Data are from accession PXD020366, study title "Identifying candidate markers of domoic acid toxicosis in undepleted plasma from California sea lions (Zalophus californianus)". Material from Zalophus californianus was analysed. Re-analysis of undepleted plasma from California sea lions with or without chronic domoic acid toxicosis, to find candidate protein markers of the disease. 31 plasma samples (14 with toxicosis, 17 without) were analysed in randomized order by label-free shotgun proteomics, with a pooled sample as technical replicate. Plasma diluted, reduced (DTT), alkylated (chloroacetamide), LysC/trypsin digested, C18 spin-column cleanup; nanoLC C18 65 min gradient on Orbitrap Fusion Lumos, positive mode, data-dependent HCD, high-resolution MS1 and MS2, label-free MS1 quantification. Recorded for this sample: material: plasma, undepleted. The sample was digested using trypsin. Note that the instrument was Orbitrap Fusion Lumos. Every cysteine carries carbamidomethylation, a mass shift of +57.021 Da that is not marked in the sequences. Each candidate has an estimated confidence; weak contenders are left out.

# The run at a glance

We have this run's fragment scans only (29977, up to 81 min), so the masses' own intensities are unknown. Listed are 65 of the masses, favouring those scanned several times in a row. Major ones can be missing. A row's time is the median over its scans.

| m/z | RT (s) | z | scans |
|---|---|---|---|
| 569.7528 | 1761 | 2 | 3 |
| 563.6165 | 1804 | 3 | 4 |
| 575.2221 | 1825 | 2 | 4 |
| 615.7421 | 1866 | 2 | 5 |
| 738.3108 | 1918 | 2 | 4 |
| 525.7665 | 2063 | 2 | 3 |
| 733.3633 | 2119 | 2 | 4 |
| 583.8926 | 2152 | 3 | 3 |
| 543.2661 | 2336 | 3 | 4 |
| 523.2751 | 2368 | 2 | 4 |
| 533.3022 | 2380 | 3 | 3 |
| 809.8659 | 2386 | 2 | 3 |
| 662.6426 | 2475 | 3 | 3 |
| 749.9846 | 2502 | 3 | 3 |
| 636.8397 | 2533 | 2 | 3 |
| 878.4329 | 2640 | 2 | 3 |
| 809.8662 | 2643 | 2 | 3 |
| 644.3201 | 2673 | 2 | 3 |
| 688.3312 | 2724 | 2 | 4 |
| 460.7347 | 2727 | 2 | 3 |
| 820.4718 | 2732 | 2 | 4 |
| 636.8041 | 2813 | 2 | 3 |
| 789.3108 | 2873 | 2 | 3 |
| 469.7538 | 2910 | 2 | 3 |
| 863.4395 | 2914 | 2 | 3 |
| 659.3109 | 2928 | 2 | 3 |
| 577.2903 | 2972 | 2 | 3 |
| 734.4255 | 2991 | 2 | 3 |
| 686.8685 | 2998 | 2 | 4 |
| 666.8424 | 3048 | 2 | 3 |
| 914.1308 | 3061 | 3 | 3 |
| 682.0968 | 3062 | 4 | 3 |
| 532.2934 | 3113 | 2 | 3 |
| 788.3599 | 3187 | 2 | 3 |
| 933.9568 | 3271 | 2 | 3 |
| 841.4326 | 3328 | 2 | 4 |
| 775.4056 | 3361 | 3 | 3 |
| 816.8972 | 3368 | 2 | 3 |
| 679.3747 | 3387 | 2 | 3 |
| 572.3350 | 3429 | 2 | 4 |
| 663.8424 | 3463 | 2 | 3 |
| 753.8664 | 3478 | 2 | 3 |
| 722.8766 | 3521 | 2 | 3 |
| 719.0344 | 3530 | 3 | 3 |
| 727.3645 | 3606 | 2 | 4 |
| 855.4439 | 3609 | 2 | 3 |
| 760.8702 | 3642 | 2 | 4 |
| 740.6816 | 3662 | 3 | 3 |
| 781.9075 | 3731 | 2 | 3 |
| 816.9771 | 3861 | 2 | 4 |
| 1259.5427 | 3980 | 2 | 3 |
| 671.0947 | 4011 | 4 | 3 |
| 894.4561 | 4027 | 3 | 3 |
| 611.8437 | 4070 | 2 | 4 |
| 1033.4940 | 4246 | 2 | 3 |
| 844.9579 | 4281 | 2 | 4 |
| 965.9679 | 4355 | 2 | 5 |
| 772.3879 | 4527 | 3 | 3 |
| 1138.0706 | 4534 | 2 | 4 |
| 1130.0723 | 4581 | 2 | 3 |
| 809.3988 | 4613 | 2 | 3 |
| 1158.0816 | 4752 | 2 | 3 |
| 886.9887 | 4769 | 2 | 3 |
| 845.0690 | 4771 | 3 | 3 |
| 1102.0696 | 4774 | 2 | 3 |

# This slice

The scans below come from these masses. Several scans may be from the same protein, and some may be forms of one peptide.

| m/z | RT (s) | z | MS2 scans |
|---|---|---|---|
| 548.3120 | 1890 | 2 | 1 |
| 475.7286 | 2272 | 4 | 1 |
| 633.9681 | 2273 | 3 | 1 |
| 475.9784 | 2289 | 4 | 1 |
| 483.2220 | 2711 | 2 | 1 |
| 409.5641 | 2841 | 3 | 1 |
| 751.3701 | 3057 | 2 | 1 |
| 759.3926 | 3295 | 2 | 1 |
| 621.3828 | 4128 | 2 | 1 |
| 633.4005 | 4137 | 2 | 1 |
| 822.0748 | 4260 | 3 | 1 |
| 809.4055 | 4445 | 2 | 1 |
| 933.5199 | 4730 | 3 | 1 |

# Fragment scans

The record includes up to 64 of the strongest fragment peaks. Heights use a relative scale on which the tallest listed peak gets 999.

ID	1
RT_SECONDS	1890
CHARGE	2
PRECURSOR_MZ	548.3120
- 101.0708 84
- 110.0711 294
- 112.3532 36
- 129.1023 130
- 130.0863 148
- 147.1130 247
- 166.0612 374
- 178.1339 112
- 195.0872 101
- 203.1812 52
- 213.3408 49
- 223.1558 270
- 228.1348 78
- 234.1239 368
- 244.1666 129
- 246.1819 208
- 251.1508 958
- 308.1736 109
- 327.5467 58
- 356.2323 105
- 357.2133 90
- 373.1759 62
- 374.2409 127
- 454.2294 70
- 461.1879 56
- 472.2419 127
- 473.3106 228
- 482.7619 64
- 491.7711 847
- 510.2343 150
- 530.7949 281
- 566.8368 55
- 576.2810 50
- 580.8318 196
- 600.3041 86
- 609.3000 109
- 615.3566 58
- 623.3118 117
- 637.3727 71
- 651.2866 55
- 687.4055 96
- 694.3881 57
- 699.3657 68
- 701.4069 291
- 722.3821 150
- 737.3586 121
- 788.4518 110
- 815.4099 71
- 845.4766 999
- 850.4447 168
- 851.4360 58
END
Likeliest peptide: LHGSLDVQVK, probability 0.99
From: Lipopolysaccharide-binding protein (LOC113937934, A0A6J2FBL2)
Peak labels: [(101.0708, "imm Q"), (110.0711, "imm H"), (129.1023, "y1-H2O+"), (130.0863, "y1-NH3+"), (147.1130, "y1+"), (195.0872, "internal HG"), (223.1558, "a2+"), (228.1348, "internal VQ"), (246.1819, "y2+"), (251.1508, "b2+"), (308.1736, "b3+"), (356.2323, "y3-H2O+"), (357.2133, "y3-NH3+"), (373.1759, "internal GSLD"), (374.2409, "y3+"), (473.3106, "y4+"), (482.7619, "y9-H2O++"), (491.7711, "y9++"), (623.3118, "b6+"), (694.3881, "a7+"), (722.3821, "b7+"), (788.4518, "y7+"), (845.4766, "y8+"), (850.4447, "b8+")]

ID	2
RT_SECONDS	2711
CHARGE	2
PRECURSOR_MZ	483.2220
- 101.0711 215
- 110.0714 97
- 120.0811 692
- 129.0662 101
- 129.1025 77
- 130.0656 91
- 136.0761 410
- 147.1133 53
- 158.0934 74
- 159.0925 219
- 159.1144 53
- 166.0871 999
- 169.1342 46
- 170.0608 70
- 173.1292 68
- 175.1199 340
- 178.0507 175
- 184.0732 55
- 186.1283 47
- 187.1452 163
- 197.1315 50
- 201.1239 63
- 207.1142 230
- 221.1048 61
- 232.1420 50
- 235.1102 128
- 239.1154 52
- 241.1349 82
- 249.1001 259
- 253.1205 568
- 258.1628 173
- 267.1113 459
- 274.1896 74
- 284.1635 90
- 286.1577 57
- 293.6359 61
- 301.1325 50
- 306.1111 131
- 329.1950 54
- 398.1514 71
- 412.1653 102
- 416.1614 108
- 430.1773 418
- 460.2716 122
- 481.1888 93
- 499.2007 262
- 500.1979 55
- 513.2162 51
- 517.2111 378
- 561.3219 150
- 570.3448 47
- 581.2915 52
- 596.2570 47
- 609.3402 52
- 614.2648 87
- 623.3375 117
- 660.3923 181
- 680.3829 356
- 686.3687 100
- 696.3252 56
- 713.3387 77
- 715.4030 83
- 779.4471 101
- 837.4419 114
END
Likeliest peptide: EHYSPVSF, probability 0.99
From: Lipopolysaccharide-binding protein (LOC113937934, A0A6J2FBL2)
Peak labels: [(110.0714, "imm H"), (120.0811, "imm F"), (136.0761, "imm Y"), (166.0871, "y1+"), (169.1342, "internal PV-CO"), (197.1315, "internal PV"), (235.1102, "y2-H2O+"), (239.1154, "a2+"), (249.1001, "b2-H2O+"), (253.1205, "y2+"), (267.1113, "b2+"), (284.1635, "internal SPV"), (301.1325, "internal HY"), (412.1653, "b3-H2O+"), (430.1773, "b3+"), (499.2007, "b4-H2O+"), (517.2111, "b4+"), (596.2570, "b5-H2O+"), (614.2648, "b5+"), (713.3387, "b6+")]

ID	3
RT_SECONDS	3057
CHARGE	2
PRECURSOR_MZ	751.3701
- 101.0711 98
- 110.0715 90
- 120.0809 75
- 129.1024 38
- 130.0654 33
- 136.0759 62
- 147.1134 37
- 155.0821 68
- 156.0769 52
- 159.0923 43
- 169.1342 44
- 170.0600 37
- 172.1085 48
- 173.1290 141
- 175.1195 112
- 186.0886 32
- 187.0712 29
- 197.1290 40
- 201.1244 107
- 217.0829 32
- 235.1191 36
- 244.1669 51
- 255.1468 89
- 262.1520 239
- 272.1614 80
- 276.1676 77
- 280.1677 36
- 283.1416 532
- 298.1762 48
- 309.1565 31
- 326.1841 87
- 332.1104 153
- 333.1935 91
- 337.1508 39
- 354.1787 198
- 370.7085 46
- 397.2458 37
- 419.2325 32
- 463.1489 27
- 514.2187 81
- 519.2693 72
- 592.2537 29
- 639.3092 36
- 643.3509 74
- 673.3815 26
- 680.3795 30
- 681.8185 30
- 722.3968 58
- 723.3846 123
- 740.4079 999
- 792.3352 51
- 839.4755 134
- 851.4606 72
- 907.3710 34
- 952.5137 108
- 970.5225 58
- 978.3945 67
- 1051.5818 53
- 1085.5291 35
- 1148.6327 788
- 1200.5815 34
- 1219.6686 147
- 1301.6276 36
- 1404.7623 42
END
Likeliest peptide: SITDDMVPPGSNIR, probability 0.99
From: Lipopolysaccharide-binding protein (LOC113937934, A0A6J2FBL2)
Peak labels: [(173.1290, "a2+"), (175.1195, "y1+"), (201.1244, "b2+"), (332.1104, "internal TDD"), (370.7085, "y7++"), (463.1489, "internal TDDM"), (514.2187, "b5-H2O+"), (643.3509, "y6+"), (722.3968, "y7-H2O+"), (723.3846, "y7-NH3+"), (740.4079, "y7+"), (839.4755, "y8+"), (952.5137, "y9-H2O+"), (970.5225, "y9+"), (1085.5291, "y10+"), (1200.5815, "y11+"), (1301.6276, "y12+")]

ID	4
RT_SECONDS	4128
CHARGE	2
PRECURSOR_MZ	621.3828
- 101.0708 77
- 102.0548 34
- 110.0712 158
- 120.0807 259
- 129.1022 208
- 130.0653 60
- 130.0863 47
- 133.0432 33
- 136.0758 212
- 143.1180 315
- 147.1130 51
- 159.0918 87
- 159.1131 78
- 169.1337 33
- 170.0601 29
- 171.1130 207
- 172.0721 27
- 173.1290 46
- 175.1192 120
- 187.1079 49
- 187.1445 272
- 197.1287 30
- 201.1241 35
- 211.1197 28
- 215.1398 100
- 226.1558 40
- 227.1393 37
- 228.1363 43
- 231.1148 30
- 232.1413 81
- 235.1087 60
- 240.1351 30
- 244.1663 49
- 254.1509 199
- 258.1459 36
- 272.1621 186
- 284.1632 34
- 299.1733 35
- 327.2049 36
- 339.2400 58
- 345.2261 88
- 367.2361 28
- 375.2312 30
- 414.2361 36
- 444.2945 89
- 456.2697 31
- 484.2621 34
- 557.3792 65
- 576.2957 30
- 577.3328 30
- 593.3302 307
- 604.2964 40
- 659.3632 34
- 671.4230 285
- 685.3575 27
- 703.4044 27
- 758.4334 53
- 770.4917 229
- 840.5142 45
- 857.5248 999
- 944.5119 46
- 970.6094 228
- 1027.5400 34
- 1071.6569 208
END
Likeliest peptide: GITISVNLVLGR, probability 0.99
From: Lipopolysaccharide-binding protein (LOC113937934, A0A6J2FBL2)
Peak labels: [(143.1180, "a2+"), (159.1131, "internal SV-CO"), (171.1130, "b2+"), (173.1290, "internal IS-CO"), (175.1192, "y1+"), (187.1079, "internal SV"), (187.1445, "internal IT-CO"), (197.1287, "internal IT-H2O"), (201.1241, "internal IS"), (215.1398, "internal IT"), (228.1363, "internal NL"), (232.1413, "y2+"), (244.1663, "a3+"), (254.1509, "b3-H2O+"), (272.1621, "b3+"), (327.2049, "internal VNL"), (345.2261, "y3+"), (367.2361, "b4-H2O+"), (414.2361, "internal ISVN"), (444.2945, "y4+"), (557.3792, "y5+"), (671.4230, "y6+"), (770.4917, "y7+"), (857.5248, "y8+"), (970.6094, "y9+"), (1071.6569, "y10+")]

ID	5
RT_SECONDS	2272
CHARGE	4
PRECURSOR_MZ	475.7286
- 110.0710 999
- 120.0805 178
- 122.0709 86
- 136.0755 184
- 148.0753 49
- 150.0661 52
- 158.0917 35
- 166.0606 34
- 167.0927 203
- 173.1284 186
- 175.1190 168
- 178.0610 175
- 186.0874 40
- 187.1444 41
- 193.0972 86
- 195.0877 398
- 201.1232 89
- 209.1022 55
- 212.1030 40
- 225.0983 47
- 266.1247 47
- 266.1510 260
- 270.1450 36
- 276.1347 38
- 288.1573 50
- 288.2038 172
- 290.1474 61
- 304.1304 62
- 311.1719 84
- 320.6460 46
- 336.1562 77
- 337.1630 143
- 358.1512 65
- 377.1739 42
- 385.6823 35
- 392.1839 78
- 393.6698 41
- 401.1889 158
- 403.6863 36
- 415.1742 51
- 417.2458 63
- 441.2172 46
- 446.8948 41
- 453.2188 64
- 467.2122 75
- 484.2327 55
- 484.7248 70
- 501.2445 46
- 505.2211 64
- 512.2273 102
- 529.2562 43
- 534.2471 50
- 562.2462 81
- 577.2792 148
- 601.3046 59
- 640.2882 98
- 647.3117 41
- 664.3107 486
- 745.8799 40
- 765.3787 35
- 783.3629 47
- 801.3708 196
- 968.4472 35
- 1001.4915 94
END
Likeliest peptide: GHYGFHSLSIHSCELR, probability 0.99
From: Lipopolysaccharide-binding protein (LOC113937934, A0A6J2FBL2)
Peak labels: [(110.0710, "imm H"), (120.0805, "imm F"), (136.0755, "imm Y"), (158.0917, "y1-NH3+"), (167.0927, "a2+"), (173.1284, "internal SL-CO"), (175.1190, "y1+"), (195.0877, "b2+"), (201.1232, "internal SL"), (225.0983, "internal HS"), (270.1450, "internal SLS-H2O"), (288.1573, "internal SLS"), (288.2038, "y2+"), (358.1512, "b3+"), (392.1839, "y6-H2O++"), (393.6698, "b7++"), (401.1889, "y6++"), (415.1742, "b4+"), (417.2458, "y3+"), (446.8948, "y11+++"), (484.7248, "b9-H2O++"), (501.2445, "y8++"), (505.2211, "internal HYGF"), (534.2471, "a5+"), (562.2462, "b5+"), (577.2792, "y4+"), (601.3046, "y10++"), (664.3107, "y5+"), (783.3629, "y6-H2O+"), (801.3708, "y6+"), (968.4472, "b9-H2O+"), (1001.4915, "y8+")]

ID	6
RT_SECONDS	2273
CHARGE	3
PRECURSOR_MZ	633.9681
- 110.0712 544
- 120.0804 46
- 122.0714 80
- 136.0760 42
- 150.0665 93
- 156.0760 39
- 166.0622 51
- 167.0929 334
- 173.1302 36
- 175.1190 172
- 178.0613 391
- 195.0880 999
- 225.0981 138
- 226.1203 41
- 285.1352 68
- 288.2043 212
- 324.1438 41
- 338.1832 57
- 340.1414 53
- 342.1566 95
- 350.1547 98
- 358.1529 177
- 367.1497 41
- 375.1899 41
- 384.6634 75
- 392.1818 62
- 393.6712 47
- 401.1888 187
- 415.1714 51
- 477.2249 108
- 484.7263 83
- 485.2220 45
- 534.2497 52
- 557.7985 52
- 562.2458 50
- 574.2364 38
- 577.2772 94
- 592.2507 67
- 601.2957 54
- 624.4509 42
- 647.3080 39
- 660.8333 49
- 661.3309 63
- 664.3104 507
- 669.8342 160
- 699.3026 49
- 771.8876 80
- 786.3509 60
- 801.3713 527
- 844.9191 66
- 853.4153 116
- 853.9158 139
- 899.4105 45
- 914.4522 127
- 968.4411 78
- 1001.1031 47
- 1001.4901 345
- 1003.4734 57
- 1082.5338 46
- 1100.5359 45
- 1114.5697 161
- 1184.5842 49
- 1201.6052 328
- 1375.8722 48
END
Same neutral mass as scan 5, in a different charge state and at about the same time. Shared peaks include scan 5's b7++, y1+, y2+, y4+, y5+, y6+, y6++ and y8+.
Likeliest peptide: GHYGFHSLSIHSCELR, probability 0.99
From: Lipopolysaccharide-binding protein (LOC113937934, A0A6J2FBL2)
Peak labels: [(110.0712, "imm H"), (120.0804, "imm F"), (136.0760, "imm Y"), (167.0929, "a2+"), (175.1190, "y1+"), (195.0880, "b2+"), (225.0981, "internal HS"), (285.1352, "internal FH"), (288.2043, "y2+"), (324.1438, "y5-NH3++"), (338.1832, "internal HSL"), (340.1414, "b3-H2O+"), (342.1566, "internal GFH"), (350.1547, "b6++"), (358.1529, "b3+"), (384.6634, "b7-H2O++"), (392.1818, "y6-H2O++"), (393.6712, "b7++"), (401.1888, "y6++"), (415.1714, "b4+"), (484.7263, "b9-H2O++"), (534.2497, "a5+"), (562.2458, "b5+"), (577.2772, "y4+"), (660.8333, "y11-H2O++"), (661.3309, "y11-H2O++ isotope"), (664.3104, "y5+"), (669.8342, "y11++"), (699.3026, "b6+"), (771.8876, "y13++"), (801.3713, "y6+"), (853.4153, "y14++"), (853.9158, "y14++ isotope"), (899.4105, "b8+"), (914.4522, "y7+"), (968.4411, "b9-H2O+"), (1001.4901, "y8+"), (1114.5697, "y9+"), (1184.5842, "y10-NH3+"), (1201.6052, "y10+")]

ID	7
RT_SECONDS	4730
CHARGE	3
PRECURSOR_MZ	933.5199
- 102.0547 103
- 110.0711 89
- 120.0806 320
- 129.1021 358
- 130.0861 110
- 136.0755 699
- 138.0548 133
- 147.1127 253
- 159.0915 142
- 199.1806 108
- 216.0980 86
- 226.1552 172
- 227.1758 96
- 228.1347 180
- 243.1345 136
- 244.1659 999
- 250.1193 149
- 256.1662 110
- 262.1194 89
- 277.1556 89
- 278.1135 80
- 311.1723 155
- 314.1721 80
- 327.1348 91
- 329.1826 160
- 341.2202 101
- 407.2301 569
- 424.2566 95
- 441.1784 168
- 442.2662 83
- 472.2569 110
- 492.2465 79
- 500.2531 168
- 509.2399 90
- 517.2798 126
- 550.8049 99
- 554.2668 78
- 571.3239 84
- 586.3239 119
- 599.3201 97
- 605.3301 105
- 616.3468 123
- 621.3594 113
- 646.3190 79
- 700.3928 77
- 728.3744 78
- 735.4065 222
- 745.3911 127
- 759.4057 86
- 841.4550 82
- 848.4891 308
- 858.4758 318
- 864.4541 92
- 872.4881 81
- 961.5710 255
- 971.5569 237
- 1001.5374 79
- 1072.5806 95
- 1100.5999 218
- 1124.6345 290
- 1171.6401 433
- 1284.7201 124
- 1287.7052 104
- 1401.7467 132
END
Likeliest peptide: VGVFNVELLEALLNYYILNTLYPK, probability 0.99
From: Lipopolysaccharide-binding protein (LOC113937934, A0A6J2FBL2)
Peak labels: [(102.0547, "imm E"), (120.0806, "imm F"), (129.1021, "a2+"), (130.0861, "y1-NH3+"), (136.0755, "imm Y"), (147.1127, "y1+"), (199.1806, "internal LL-CO"), (216.0980, "internal NT"), (226.1552, "y2-H2O+"), (227.1758, "internal LL"), (228.1347, "internal LN"), (243.1345, "internal EL"), (244.1659, "y2+"), (250.1193, "internal NY-CO"), (256.1662, "b3+"), (262.1194, "internal FN"), (277.1556, "internal YI"), (278.1135, "internal NY"), (311.1723, "internal LNT-H2O"), (314.1721, "internal LEA"), (327.1348, "internal YY"), (329.1826, "internal LNT"), (341.2202, "internal LLN"), (407.2301, "y3+"), (441.1784, "internal NYY"), (442.2662, "internal ILNT"), (492.2465, "internal NTLY"), (500.2531, "b5-NH3+"), (517.2798, "b5+"), (599.3201, "b6-NH3+"), (616.3468, "b6+"), (621.3594, "y5+"), (735.4065, "y6+"), (745.3911, "b7+"), (841.4550, "b8-NH3+"), (848.4891, "y7+"), (858.4758, "b8+"), (961.5710, "y8+"), (971.5569, "b9+"), (1100.5999, "b10+"), (1124.6345, "y9+"), (1171.6401, "b11+"), (1284.7201, "b12+"), (1287.7052, "y10+"), (1401.7467, "y11+")]

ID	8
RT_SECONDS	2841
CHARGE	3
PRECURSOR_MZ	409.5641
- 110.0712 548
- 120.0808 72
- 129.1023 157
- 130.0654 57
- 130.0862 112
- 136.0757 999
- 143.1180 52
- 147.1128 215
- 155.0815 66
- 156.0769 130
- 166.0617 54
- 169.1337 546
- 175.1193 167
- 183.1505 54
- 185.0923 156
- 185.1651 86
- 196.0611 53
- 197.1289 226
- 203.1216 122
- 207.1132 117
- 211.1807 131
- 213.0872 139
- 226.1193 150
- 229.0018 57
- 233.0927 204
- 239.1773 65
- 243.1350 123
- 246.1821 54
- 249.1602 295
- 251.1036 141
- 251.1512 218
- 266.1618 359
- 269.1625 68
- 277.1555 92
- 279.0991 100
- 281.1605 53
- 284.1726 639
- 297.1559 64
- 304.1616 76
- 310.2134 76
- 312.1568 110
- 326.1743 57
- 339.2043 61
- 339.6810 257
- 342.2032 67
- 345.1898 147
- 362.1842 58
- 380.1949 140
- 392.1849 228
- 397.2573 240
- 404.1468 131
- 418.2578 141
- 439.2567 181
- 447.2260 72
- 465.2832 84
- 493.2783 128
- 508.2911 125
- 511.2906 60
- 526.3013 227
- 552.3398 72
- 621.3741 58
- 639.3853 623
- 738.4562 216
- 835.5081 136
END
Likeliest peptide: LYDPVLEIHK, probability 0.99
From: Lipopolysaccharide-binding protein (LOC113937934, A0A6J2FBL2)
Peak labels: [(110.0712, "imm H"), (129.1023, "y1-H2O+"), (130.0862, "y1-NH3+"), (136.0757, "imm Y"), (147.1128, "y1+"), (169.1337, "internal PV-CO"), (185.0923, "internal DP-CO"), (197.1289, "internal PV"), (213.0872, "internal DP"), (243.1350, "internal LE"), (249.1602, "a2+"), (251.1036, "internal YD-CO"), (251.1512, "internal IH"), (266.1618, "y2-H2O+"), (277.1555, "b2+"), (279.0991, "internal YD"), (284.1726, "y2+"), (310.2134, "internal PVL"), (312.1568, "internal DPV"), (342.2032, "internal VLE"), (362.1842, "internal EIH-H2O"), (380.1949, "internal EIH"), (392.1849, "b3+"), (397.2573, "y3+"), (418.2578, "y7++"), (439.2567, "internal PVLE"), (493.2783, "internal LEIH"), (508.2911, "y4-H2O+"), (526.3013, "y4+"), (552.3398, "internal PVLEI"), (621.3741, "y5-H2O+"), (639.3853, "y5+"), (738.4562, "y6+"), (835.5081, "y7+")]

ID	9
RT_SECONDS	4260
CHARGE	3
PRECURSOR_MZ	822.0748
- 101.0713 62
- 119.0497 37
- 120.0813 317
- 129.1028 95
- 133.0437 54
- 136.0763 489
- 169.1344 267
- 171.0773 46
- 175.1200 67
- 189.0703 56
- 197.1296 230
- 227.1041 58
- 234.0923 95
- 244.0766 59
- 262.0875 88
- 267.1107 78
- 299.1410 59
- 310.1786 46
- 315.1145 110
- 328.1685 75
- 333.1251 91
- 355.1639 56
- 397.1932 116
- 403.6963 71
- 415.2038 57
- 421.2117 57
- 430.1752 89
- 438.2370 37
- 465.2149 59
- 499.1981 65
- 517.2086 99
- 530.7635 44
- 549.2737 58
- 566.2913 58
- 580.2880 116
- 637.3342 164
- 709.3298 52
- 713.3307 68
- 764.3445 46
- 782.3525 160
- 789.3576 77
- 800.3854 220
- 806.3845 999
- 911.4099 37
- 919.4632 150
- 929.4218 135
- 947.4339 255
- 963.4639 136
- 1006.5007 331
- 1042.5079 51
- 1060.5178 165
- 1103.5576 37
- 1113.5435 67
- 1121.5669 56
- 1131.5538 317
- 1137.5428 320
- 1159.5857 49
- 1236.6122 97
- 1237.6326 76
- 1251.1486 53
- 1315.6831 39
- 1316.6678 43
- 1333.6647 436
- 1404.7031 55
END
Against scan 2, the neutral mass is about 1498.77 Da heavier. The peaks in common include scan 2's b2+, b3+, b4+ and b6+.
Likeliest peptide: EHYSPVSFLAPVMSLPEQYNR, probability 0.90
From: Lipopolysaccharide-binding protein (LOC113937934, A0A6J2FBL2)
Peak labels: [(101.0713, "imm Q"), (120.0813, "imm F"), (136.0763, "imm Y"), (169.1344, "internal PV-CO"), (175.1200, "y1+"), (197.1296, "internal PV"), (227.1041, "internal PE"), (267.1107, "b2+"), (328.1685, "internal PVM"), (355.1639, "internal PEQ"), (403.6963, "y6++"), (415.2038, "internal PVMS"), (430.1752, "b3+"), (465.2149, "b8-H2O++"), (499.1981, "b4-H2O+"), (517.2086, "b4+"), (530.7635, "b9++"), (580.2880, "y4+"), (709.3298, "y5+"), (713.3307, "b6+"), (782.3525, "b7-H2O+"), (789.3576, "y6-NH3+"), (806.3845, "y6+"), (919.4632, "y7+"), (929.4218, "b8-H2O+"), (947.4339, "b8+"), (1006.5007, "y8+"), (1042.5079, "b9-H2O+"), (1060.5178, "b9+"), (1103.5576, "a10+"), (1113.5435, "b10-H2O+"), (1131.5538, "b10+"), (1137.5428, "y9+"), (1159.5857, "y20-NH3++"), (1236.6122, "y10+"), (1333.6647, "y11+"), (1404.7031, "y12+")]

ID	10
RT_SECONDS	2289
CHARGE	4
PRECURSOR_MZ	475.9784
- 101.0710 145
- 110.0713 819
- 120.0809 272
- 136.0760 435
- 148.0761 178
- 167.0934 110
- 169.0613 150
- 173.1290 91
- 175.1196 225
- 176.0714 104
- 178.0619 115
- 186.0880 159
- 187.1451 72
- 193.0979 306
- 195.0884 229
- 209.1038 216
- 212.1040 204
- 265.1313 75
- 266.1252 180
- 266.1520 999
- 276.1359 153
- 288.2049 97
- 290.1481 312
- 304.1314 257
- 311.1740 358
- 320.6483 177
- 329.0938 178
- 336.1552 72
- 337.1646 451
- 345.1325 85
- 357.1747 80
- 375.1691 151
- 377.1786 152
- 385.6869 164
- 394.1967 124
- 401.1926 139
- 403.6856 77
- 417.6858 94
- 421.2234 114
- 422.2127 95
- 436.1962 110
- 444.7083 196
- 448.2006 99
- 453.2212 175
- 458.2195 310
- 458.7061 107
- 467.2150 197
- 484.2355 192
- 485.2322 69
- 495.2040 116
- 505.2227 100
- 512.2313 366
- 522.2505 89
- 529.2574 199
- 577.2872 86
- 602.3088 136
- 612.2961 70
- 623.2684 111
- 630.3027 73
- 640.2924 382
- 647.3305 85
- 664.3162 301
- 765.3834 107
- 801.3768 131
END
Likeliest peptide: GHYGFHSLSIHSCELR with an M+1 precursor, probability 0.85
From: Lipopolysaccharide-binding protein (LOC113937934, A0A6J2FBL2)
Peak labels: [(110.0713, "imm H"), (120.0809, "imm F"), (136.0760, "imm Y"), (167.0934, "a2+"), (175.1196, "y1+"), (195.0884, "b2+"), (288.2049, "y2+"), (401.1926, "y6++"), (505.2227, "internal HYGF"), (577.2872, "y4+"), (664.3162, "y5+"), (801.3768, "y6+")]

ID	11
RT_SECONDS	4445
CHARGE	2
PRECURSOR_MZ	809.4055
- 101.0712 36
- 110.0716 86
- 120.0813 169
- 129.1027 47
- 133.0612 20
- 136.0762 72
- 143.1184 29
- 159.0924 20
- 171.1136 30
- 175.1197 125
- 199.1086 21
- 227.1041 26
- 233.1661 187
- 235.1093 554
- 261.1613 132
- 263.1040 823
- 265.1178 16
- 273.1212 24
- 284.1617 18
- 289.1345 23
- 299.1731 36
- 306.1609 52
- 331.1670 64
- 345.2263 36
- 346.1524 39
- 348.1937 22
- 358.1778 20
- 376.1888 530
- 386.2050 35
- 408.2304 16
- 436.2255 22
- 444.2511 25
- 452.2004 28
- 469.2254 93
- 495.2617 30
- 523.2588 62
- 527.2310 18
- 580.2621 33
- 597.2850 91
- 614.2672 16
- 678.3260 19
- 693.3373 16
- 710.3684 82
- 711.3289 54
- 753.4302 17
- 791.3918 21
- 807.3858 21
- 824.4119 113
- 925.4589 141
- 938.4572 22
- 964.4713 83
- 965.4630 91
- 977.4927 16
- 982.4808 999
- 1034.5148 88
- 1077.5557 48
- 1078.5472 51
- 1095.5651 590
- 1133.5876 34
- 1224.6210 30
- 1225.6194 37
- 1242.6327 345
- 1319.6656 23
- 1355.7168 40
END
Likeliest peptide: DFLFLGTNLQYMR, probability 0.99
From: Lipopolysaccharide-binding protein (LOC113937934, A0A6J2FBL2)
Peak labels: [(101.0712, "imm Q"), (120.0813, "imm F"), (136.0762, "imm Y"), (143.1184, "internal LG-CO"), (171.1136, "internal LG"), (175.1197, "y1+"), (233.1661, "internal FL-CO"), (235.1093, "a2+"), (261.1613, "internal FL"), (263.1040, "b2+"), (273.1212, "internal GTN"), (289.1345, "y2-NH3+"), (306.1609, "y2+"), (348.1937, "a3+"), (358.1778, "b3-H2O+"), (376.1888, "b3+"), (386.2050, "internal LGTN"), (408.2304, "internal FLF"), (452.2004, "y3-NH3+"), (469.2254, "y3+"), (495.2617, "a4+"), (523.2588, "b4+"), (580.2621, "y4-NH3+"), (597.2850, "y4+"), (693.3373, "y5-NH3+"), (710.3684, "y5+"), (807.3858, "y6-NH3+"), (824.4119, "y6+"), (925.4589, "y7+"), (964.4713, "y8-H2O+"), (965.4630, "y8-NH3+"), (982.4808, "y8+"), (1077.5557, "y9-H2O+"), (1078.5472, "y9-NH3+"), (1095.5651, "y9+"), (1224.6210, "y10-H2O+"), (1225.6194, "y10-NH3+"), (1242.6327, "y10+"), (1355.7168, "y11+")]

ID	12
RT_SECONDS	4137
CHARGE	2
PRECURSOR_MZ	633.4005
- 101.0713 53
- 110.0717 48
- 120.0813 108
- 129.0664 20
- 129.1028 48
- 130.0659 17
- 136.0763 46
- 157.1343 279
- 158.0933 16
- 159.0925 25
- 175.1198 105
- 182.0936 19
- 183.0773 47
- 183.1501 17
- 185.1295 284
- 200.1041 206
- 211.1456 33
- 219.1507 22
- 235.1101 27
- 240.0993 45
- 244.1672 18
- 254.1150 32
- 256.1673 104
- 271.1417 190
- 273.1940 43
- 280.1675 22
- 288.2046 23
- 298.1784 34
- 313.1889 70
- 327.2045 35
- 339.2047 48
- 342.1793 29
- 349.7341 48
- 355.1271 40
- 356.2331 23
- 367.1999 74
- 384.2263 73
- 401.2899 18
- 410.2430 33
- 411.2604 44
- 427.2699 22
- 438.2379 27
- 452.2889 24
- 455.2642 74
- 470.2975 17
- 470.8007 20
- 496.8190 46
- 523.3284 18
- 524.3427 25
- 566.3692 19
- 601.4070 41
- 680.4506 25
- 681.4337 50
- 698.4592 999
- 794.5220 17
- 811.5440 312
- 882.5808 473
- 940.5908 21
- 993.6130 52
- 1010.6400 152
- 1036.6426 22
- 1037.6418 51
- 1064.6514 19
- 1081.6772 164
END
Likeliest peptide: ALAQALPSLLLR, probability 0.99
From: Lipopolysaccharide-binding protein (LOC113937934, A0A6J2FBL2)
Peak labels: [(101.0713, "imm Q"), (157.1343, "a2+"), (158.0933, "y1-NH3+"), (175.1198, "y1+"), (183.1501, "internal LP-CO"), (185.1295, "b2+"), (200.1041, "internal AQ"), (211.1456, "internal LP"), (256.1673, "b3+"), (271.1417, "internal AQA"), (280.1675, "internal LPS-H2O"), (288.2046, "y2+"), (298.1784, "internal LPS"), (313.1889, "internal LAQ"), (349.7341, "y6++"), (356.2331, "a4+"), (367.1999, "b4-NH3+"), (384.2263, "b4+"), (401.2899, "y3+"), (410.2430, "internal QALP"), (411.2604, "internal LPSL"), (427.2699, "a5+"), (438.2379, "b5-NH3+"), (455.2642, "b5+"), (496.8190, "y9-H2O++"), (601.4070, "y5+"), (680.4506, "y6-H2O+"), (681.4337, "y6-NH3+"), (698.4592, "y6+"), (794.5220, "y7-NH3+"), (811.5440, "y7+"), (882.5808, "y8+"), (993.6130, "y9-NH3+"), (1010.6400, "y9+"), (1064.6514, "y10-NH3+"), (1081.6772, "y10+")]

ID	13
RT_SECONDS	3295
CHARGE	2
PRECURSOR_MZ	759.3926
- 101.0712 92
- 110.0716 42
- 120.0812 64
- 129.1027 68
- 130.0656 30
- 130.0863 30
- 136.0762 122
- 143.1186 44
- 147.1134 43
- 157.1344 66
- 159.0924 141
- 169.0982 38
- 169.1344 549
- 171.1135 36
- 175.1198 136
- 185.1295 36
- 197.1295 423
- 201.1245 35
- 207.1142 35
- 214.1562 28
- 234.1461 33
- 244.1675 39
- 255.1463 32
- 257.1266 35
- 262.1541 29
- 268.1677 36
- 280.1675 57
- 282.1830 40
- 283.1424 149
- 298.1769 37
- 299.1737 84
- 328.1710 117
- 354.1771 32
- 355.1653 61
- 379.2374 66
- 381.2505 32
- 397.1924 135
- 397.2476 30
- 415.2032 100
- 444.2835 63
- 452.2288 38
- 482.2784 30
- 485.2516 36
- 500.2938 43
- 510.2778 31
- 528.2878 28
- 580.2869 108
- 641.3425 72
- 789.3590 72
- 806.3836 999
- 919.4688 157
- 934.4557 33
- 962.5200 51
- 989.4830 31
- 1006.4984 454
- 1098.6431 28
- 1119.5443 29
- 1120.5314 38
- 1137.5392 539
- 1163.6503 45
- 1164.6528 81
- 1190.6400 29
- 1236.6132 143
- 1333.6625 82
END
Relative to scan 9, the neutral mass is about 946.43 Da lighter. Recurring here: scan 9's y1+, y4+, y6+, y7+, y8+, y9+, y10+ and y11+.
Likeliest peptide: LAPVMSLPEQYNR, probability 0.99
From: Lipopolysaccharide-binding protein (LOC113937934, A0A6J2FBL2)
Peak labels: [(101.0712, "imm Q"), (136.0762, "imm Y"), (157.1344, "a2+"), (169.0982, "internal AP"), (169.1344, "internal PV-CO"), (175.1198, "y1+"), (185.1295, "b2+"), (197.1295, "internal PV"), (201.1245, "internal SL"), (268.1677, "internal APV"), (280.1675, "internal SLP-H2O"), (282.1830, "b3+"), (298.1769, "internal SLP"), (328.1710, "internal PVM"), (355.1653, "internal PEQ"), (381.2505, "b4+"), (415.2032, "internal PVMS"), (452.2288, "y3+"), (528.2878, "internal PVMSL"), (580.2869, "y4+"), (789.3590, "y6-NH3+"), (806.3836, "y6+"), (919.4688, "y7+"), (989.4830, "y8-NH3+"), (1006.4984, "y8+"), (1137.5392, "y9+"), (1236.6132, "y10+"), (1333.6625, "y11+")]

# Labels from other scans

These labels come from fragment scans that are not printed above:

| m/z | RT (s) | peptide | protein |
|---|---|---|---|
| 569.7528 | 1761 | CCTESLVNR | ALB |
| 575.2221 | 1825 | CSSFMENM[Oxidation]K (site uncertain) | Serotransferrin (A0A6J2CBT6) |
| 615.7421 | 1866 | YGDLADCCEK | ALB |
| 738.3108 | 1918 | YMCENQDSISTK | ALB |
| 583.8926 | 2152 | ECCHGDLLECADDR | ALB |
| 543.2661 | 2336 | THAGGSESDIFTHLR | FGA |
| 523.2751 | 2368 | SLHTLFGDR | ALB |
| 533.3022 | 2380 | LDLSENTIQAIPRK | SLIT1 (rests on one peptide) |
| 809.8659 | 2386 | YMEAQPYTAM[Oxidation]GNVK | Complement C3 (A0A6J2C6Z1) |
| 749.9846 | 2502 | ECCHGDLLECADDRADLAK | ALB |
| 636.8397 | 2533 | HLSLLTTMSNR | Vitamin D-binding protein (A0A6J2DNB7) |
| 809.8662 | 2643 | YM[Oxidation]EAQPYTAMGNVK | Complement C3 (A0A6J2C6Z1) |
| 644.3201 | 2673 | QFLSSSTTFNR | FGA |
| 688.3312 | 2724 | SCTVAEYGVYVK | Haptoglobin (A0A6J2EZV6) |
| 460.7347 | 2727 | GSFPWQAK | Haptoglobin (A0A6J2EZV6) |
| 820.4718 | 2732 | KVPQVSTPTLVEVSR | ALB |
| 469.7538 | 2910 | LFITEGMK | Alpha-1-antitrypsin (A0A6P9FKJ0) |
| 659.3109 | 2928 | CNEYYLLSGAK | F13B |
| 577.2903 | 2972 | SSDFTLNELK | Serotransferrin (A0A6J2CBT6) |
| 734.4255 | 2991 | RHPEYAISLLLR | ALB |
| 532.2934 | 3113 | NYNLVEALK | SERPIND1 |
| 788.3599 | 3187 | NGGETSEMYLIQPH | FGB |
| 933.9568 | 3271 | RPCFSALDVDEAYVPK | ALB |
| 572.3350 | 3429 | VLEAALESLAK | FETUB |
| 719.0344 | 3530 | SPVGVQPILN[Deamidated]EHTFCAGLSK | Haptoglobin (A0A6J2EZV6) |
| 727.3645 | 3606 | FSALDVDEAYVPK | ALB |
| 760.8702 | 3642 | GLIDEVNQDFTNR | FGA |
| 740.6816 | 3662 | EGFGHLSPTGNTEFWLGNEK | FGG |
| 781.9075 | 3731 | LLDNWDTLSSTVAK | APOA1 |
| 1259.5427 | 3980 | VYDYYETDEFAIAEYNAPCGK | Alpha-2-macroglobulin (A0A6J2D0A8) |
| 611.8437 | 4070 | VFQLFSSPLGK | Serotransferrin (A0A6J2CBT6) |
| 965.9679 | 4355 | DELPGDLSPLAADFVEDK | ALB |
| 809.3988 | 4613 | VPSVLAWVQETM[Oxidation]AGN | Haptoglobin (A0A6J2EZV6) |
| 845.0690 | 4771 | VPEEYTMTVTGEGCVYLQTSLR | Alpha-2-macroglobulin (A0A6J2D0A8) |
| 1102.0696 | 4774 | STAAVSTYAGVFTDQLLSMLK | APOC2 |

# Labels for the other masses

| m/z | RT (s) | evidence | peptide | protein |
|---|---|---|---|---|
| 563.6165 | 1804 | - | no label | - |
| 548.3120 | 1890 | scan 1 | LHGSLDVQVK | Lipopolysaccharide-binding protein (A0A6J2FBL2) |
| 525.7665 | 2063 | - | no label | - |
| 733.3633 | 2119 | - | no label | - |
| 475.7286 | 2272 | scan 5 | GHYGFHSLSIHSCELR | Lipopolysaccharide-binding protein (A0A6J2FBL2) |
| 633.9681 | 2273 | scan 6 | GHYGFHSLSIHSCELR | Lipopolysaccharide-binding protein (A0A6J2FBL2) |
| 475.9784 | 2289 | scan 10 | GHYGFHSLSIHSCELR with an M+1 precursor | Lipopolysaccharide-binding protein (A0A6J2FBL2) |
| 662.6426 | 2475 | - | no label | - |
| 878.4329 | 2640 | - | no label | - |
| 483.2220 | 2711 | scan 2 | EHYSPVSF | Lipopolysaccharide-binding protein (A0A6J2FBL2) |
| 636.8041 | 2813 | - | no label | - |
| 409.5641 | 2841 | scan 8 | LYDPVLEIHK | Lipopolysaccharide-binding protein (A0A6J2FBL2) |
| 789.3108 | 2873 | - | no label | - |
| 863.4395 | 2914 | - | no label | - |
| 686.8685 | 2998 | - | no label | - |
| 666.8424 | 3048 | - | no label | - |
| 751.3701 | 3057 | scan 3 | SITDDMVPPGSNIR | Lipopolysaccharide-binding protein (A0A6J2FBL2) |
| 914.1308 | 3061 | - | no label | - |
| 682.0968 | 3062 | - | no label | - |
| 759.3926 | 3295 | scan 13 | LAPVMSLPEQYNR | Lipopolysaccharide-binding protein (A0A6J2FBL2) |
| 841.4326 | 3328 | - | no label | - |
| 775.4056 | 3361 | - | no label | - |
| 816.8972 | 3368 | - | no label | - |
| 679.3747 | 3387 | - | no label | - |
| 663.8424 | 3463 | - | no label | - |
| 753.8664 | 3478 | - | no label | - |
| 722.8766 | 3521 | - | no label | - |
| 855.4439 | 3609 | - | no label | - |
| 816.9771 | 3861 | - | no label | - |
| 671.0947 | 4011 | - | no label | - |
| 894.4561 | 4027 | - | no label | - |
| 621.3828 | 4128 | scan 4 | GITISVNLVLGR | Lipopolysaccharide-binding protein (A0A6J2FBL2) |
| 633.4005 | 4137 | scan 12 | ALAQALPSLLLR | Lipopolysaccharide-binding protein (A0A6J2FBL2) |
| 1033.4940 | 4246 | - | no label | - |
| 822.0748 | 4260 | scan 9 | EHYSPVSFLAPVMSLPEQYNR | Lipopolysaccharide-binding protein (A0A6J2FBL2) |
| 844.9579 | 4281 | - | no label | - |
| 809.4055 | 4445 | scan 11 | DFLFLGTNLQYMR | Lipopolysaccharide-binding protein (A0A6J2FBL2) |
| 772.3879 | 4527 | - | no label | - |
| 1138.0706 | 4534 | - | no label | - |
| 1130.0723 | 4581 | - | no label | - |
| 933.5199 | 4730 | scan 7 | VGVFNVELLEALLNYYILNTLYPK | Lipopolysaccharide-binding protein (A0A6J2FBL2) |
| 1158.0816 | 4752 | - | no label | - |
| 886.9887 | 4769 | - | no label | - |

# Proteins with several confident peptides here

- Scans 1, 2, 3, 4, 5, 6, 7, 8, 9, 10, 11, 12 and 13: 11 peptides of Lipopolysaccharide-binding protein (LOC113937934, A0A6J2FBL2). These scans cover residues 3-14, 74-89, 125-146, 255-275, 302-315, 416-439 and 458-480 of its 481 residues.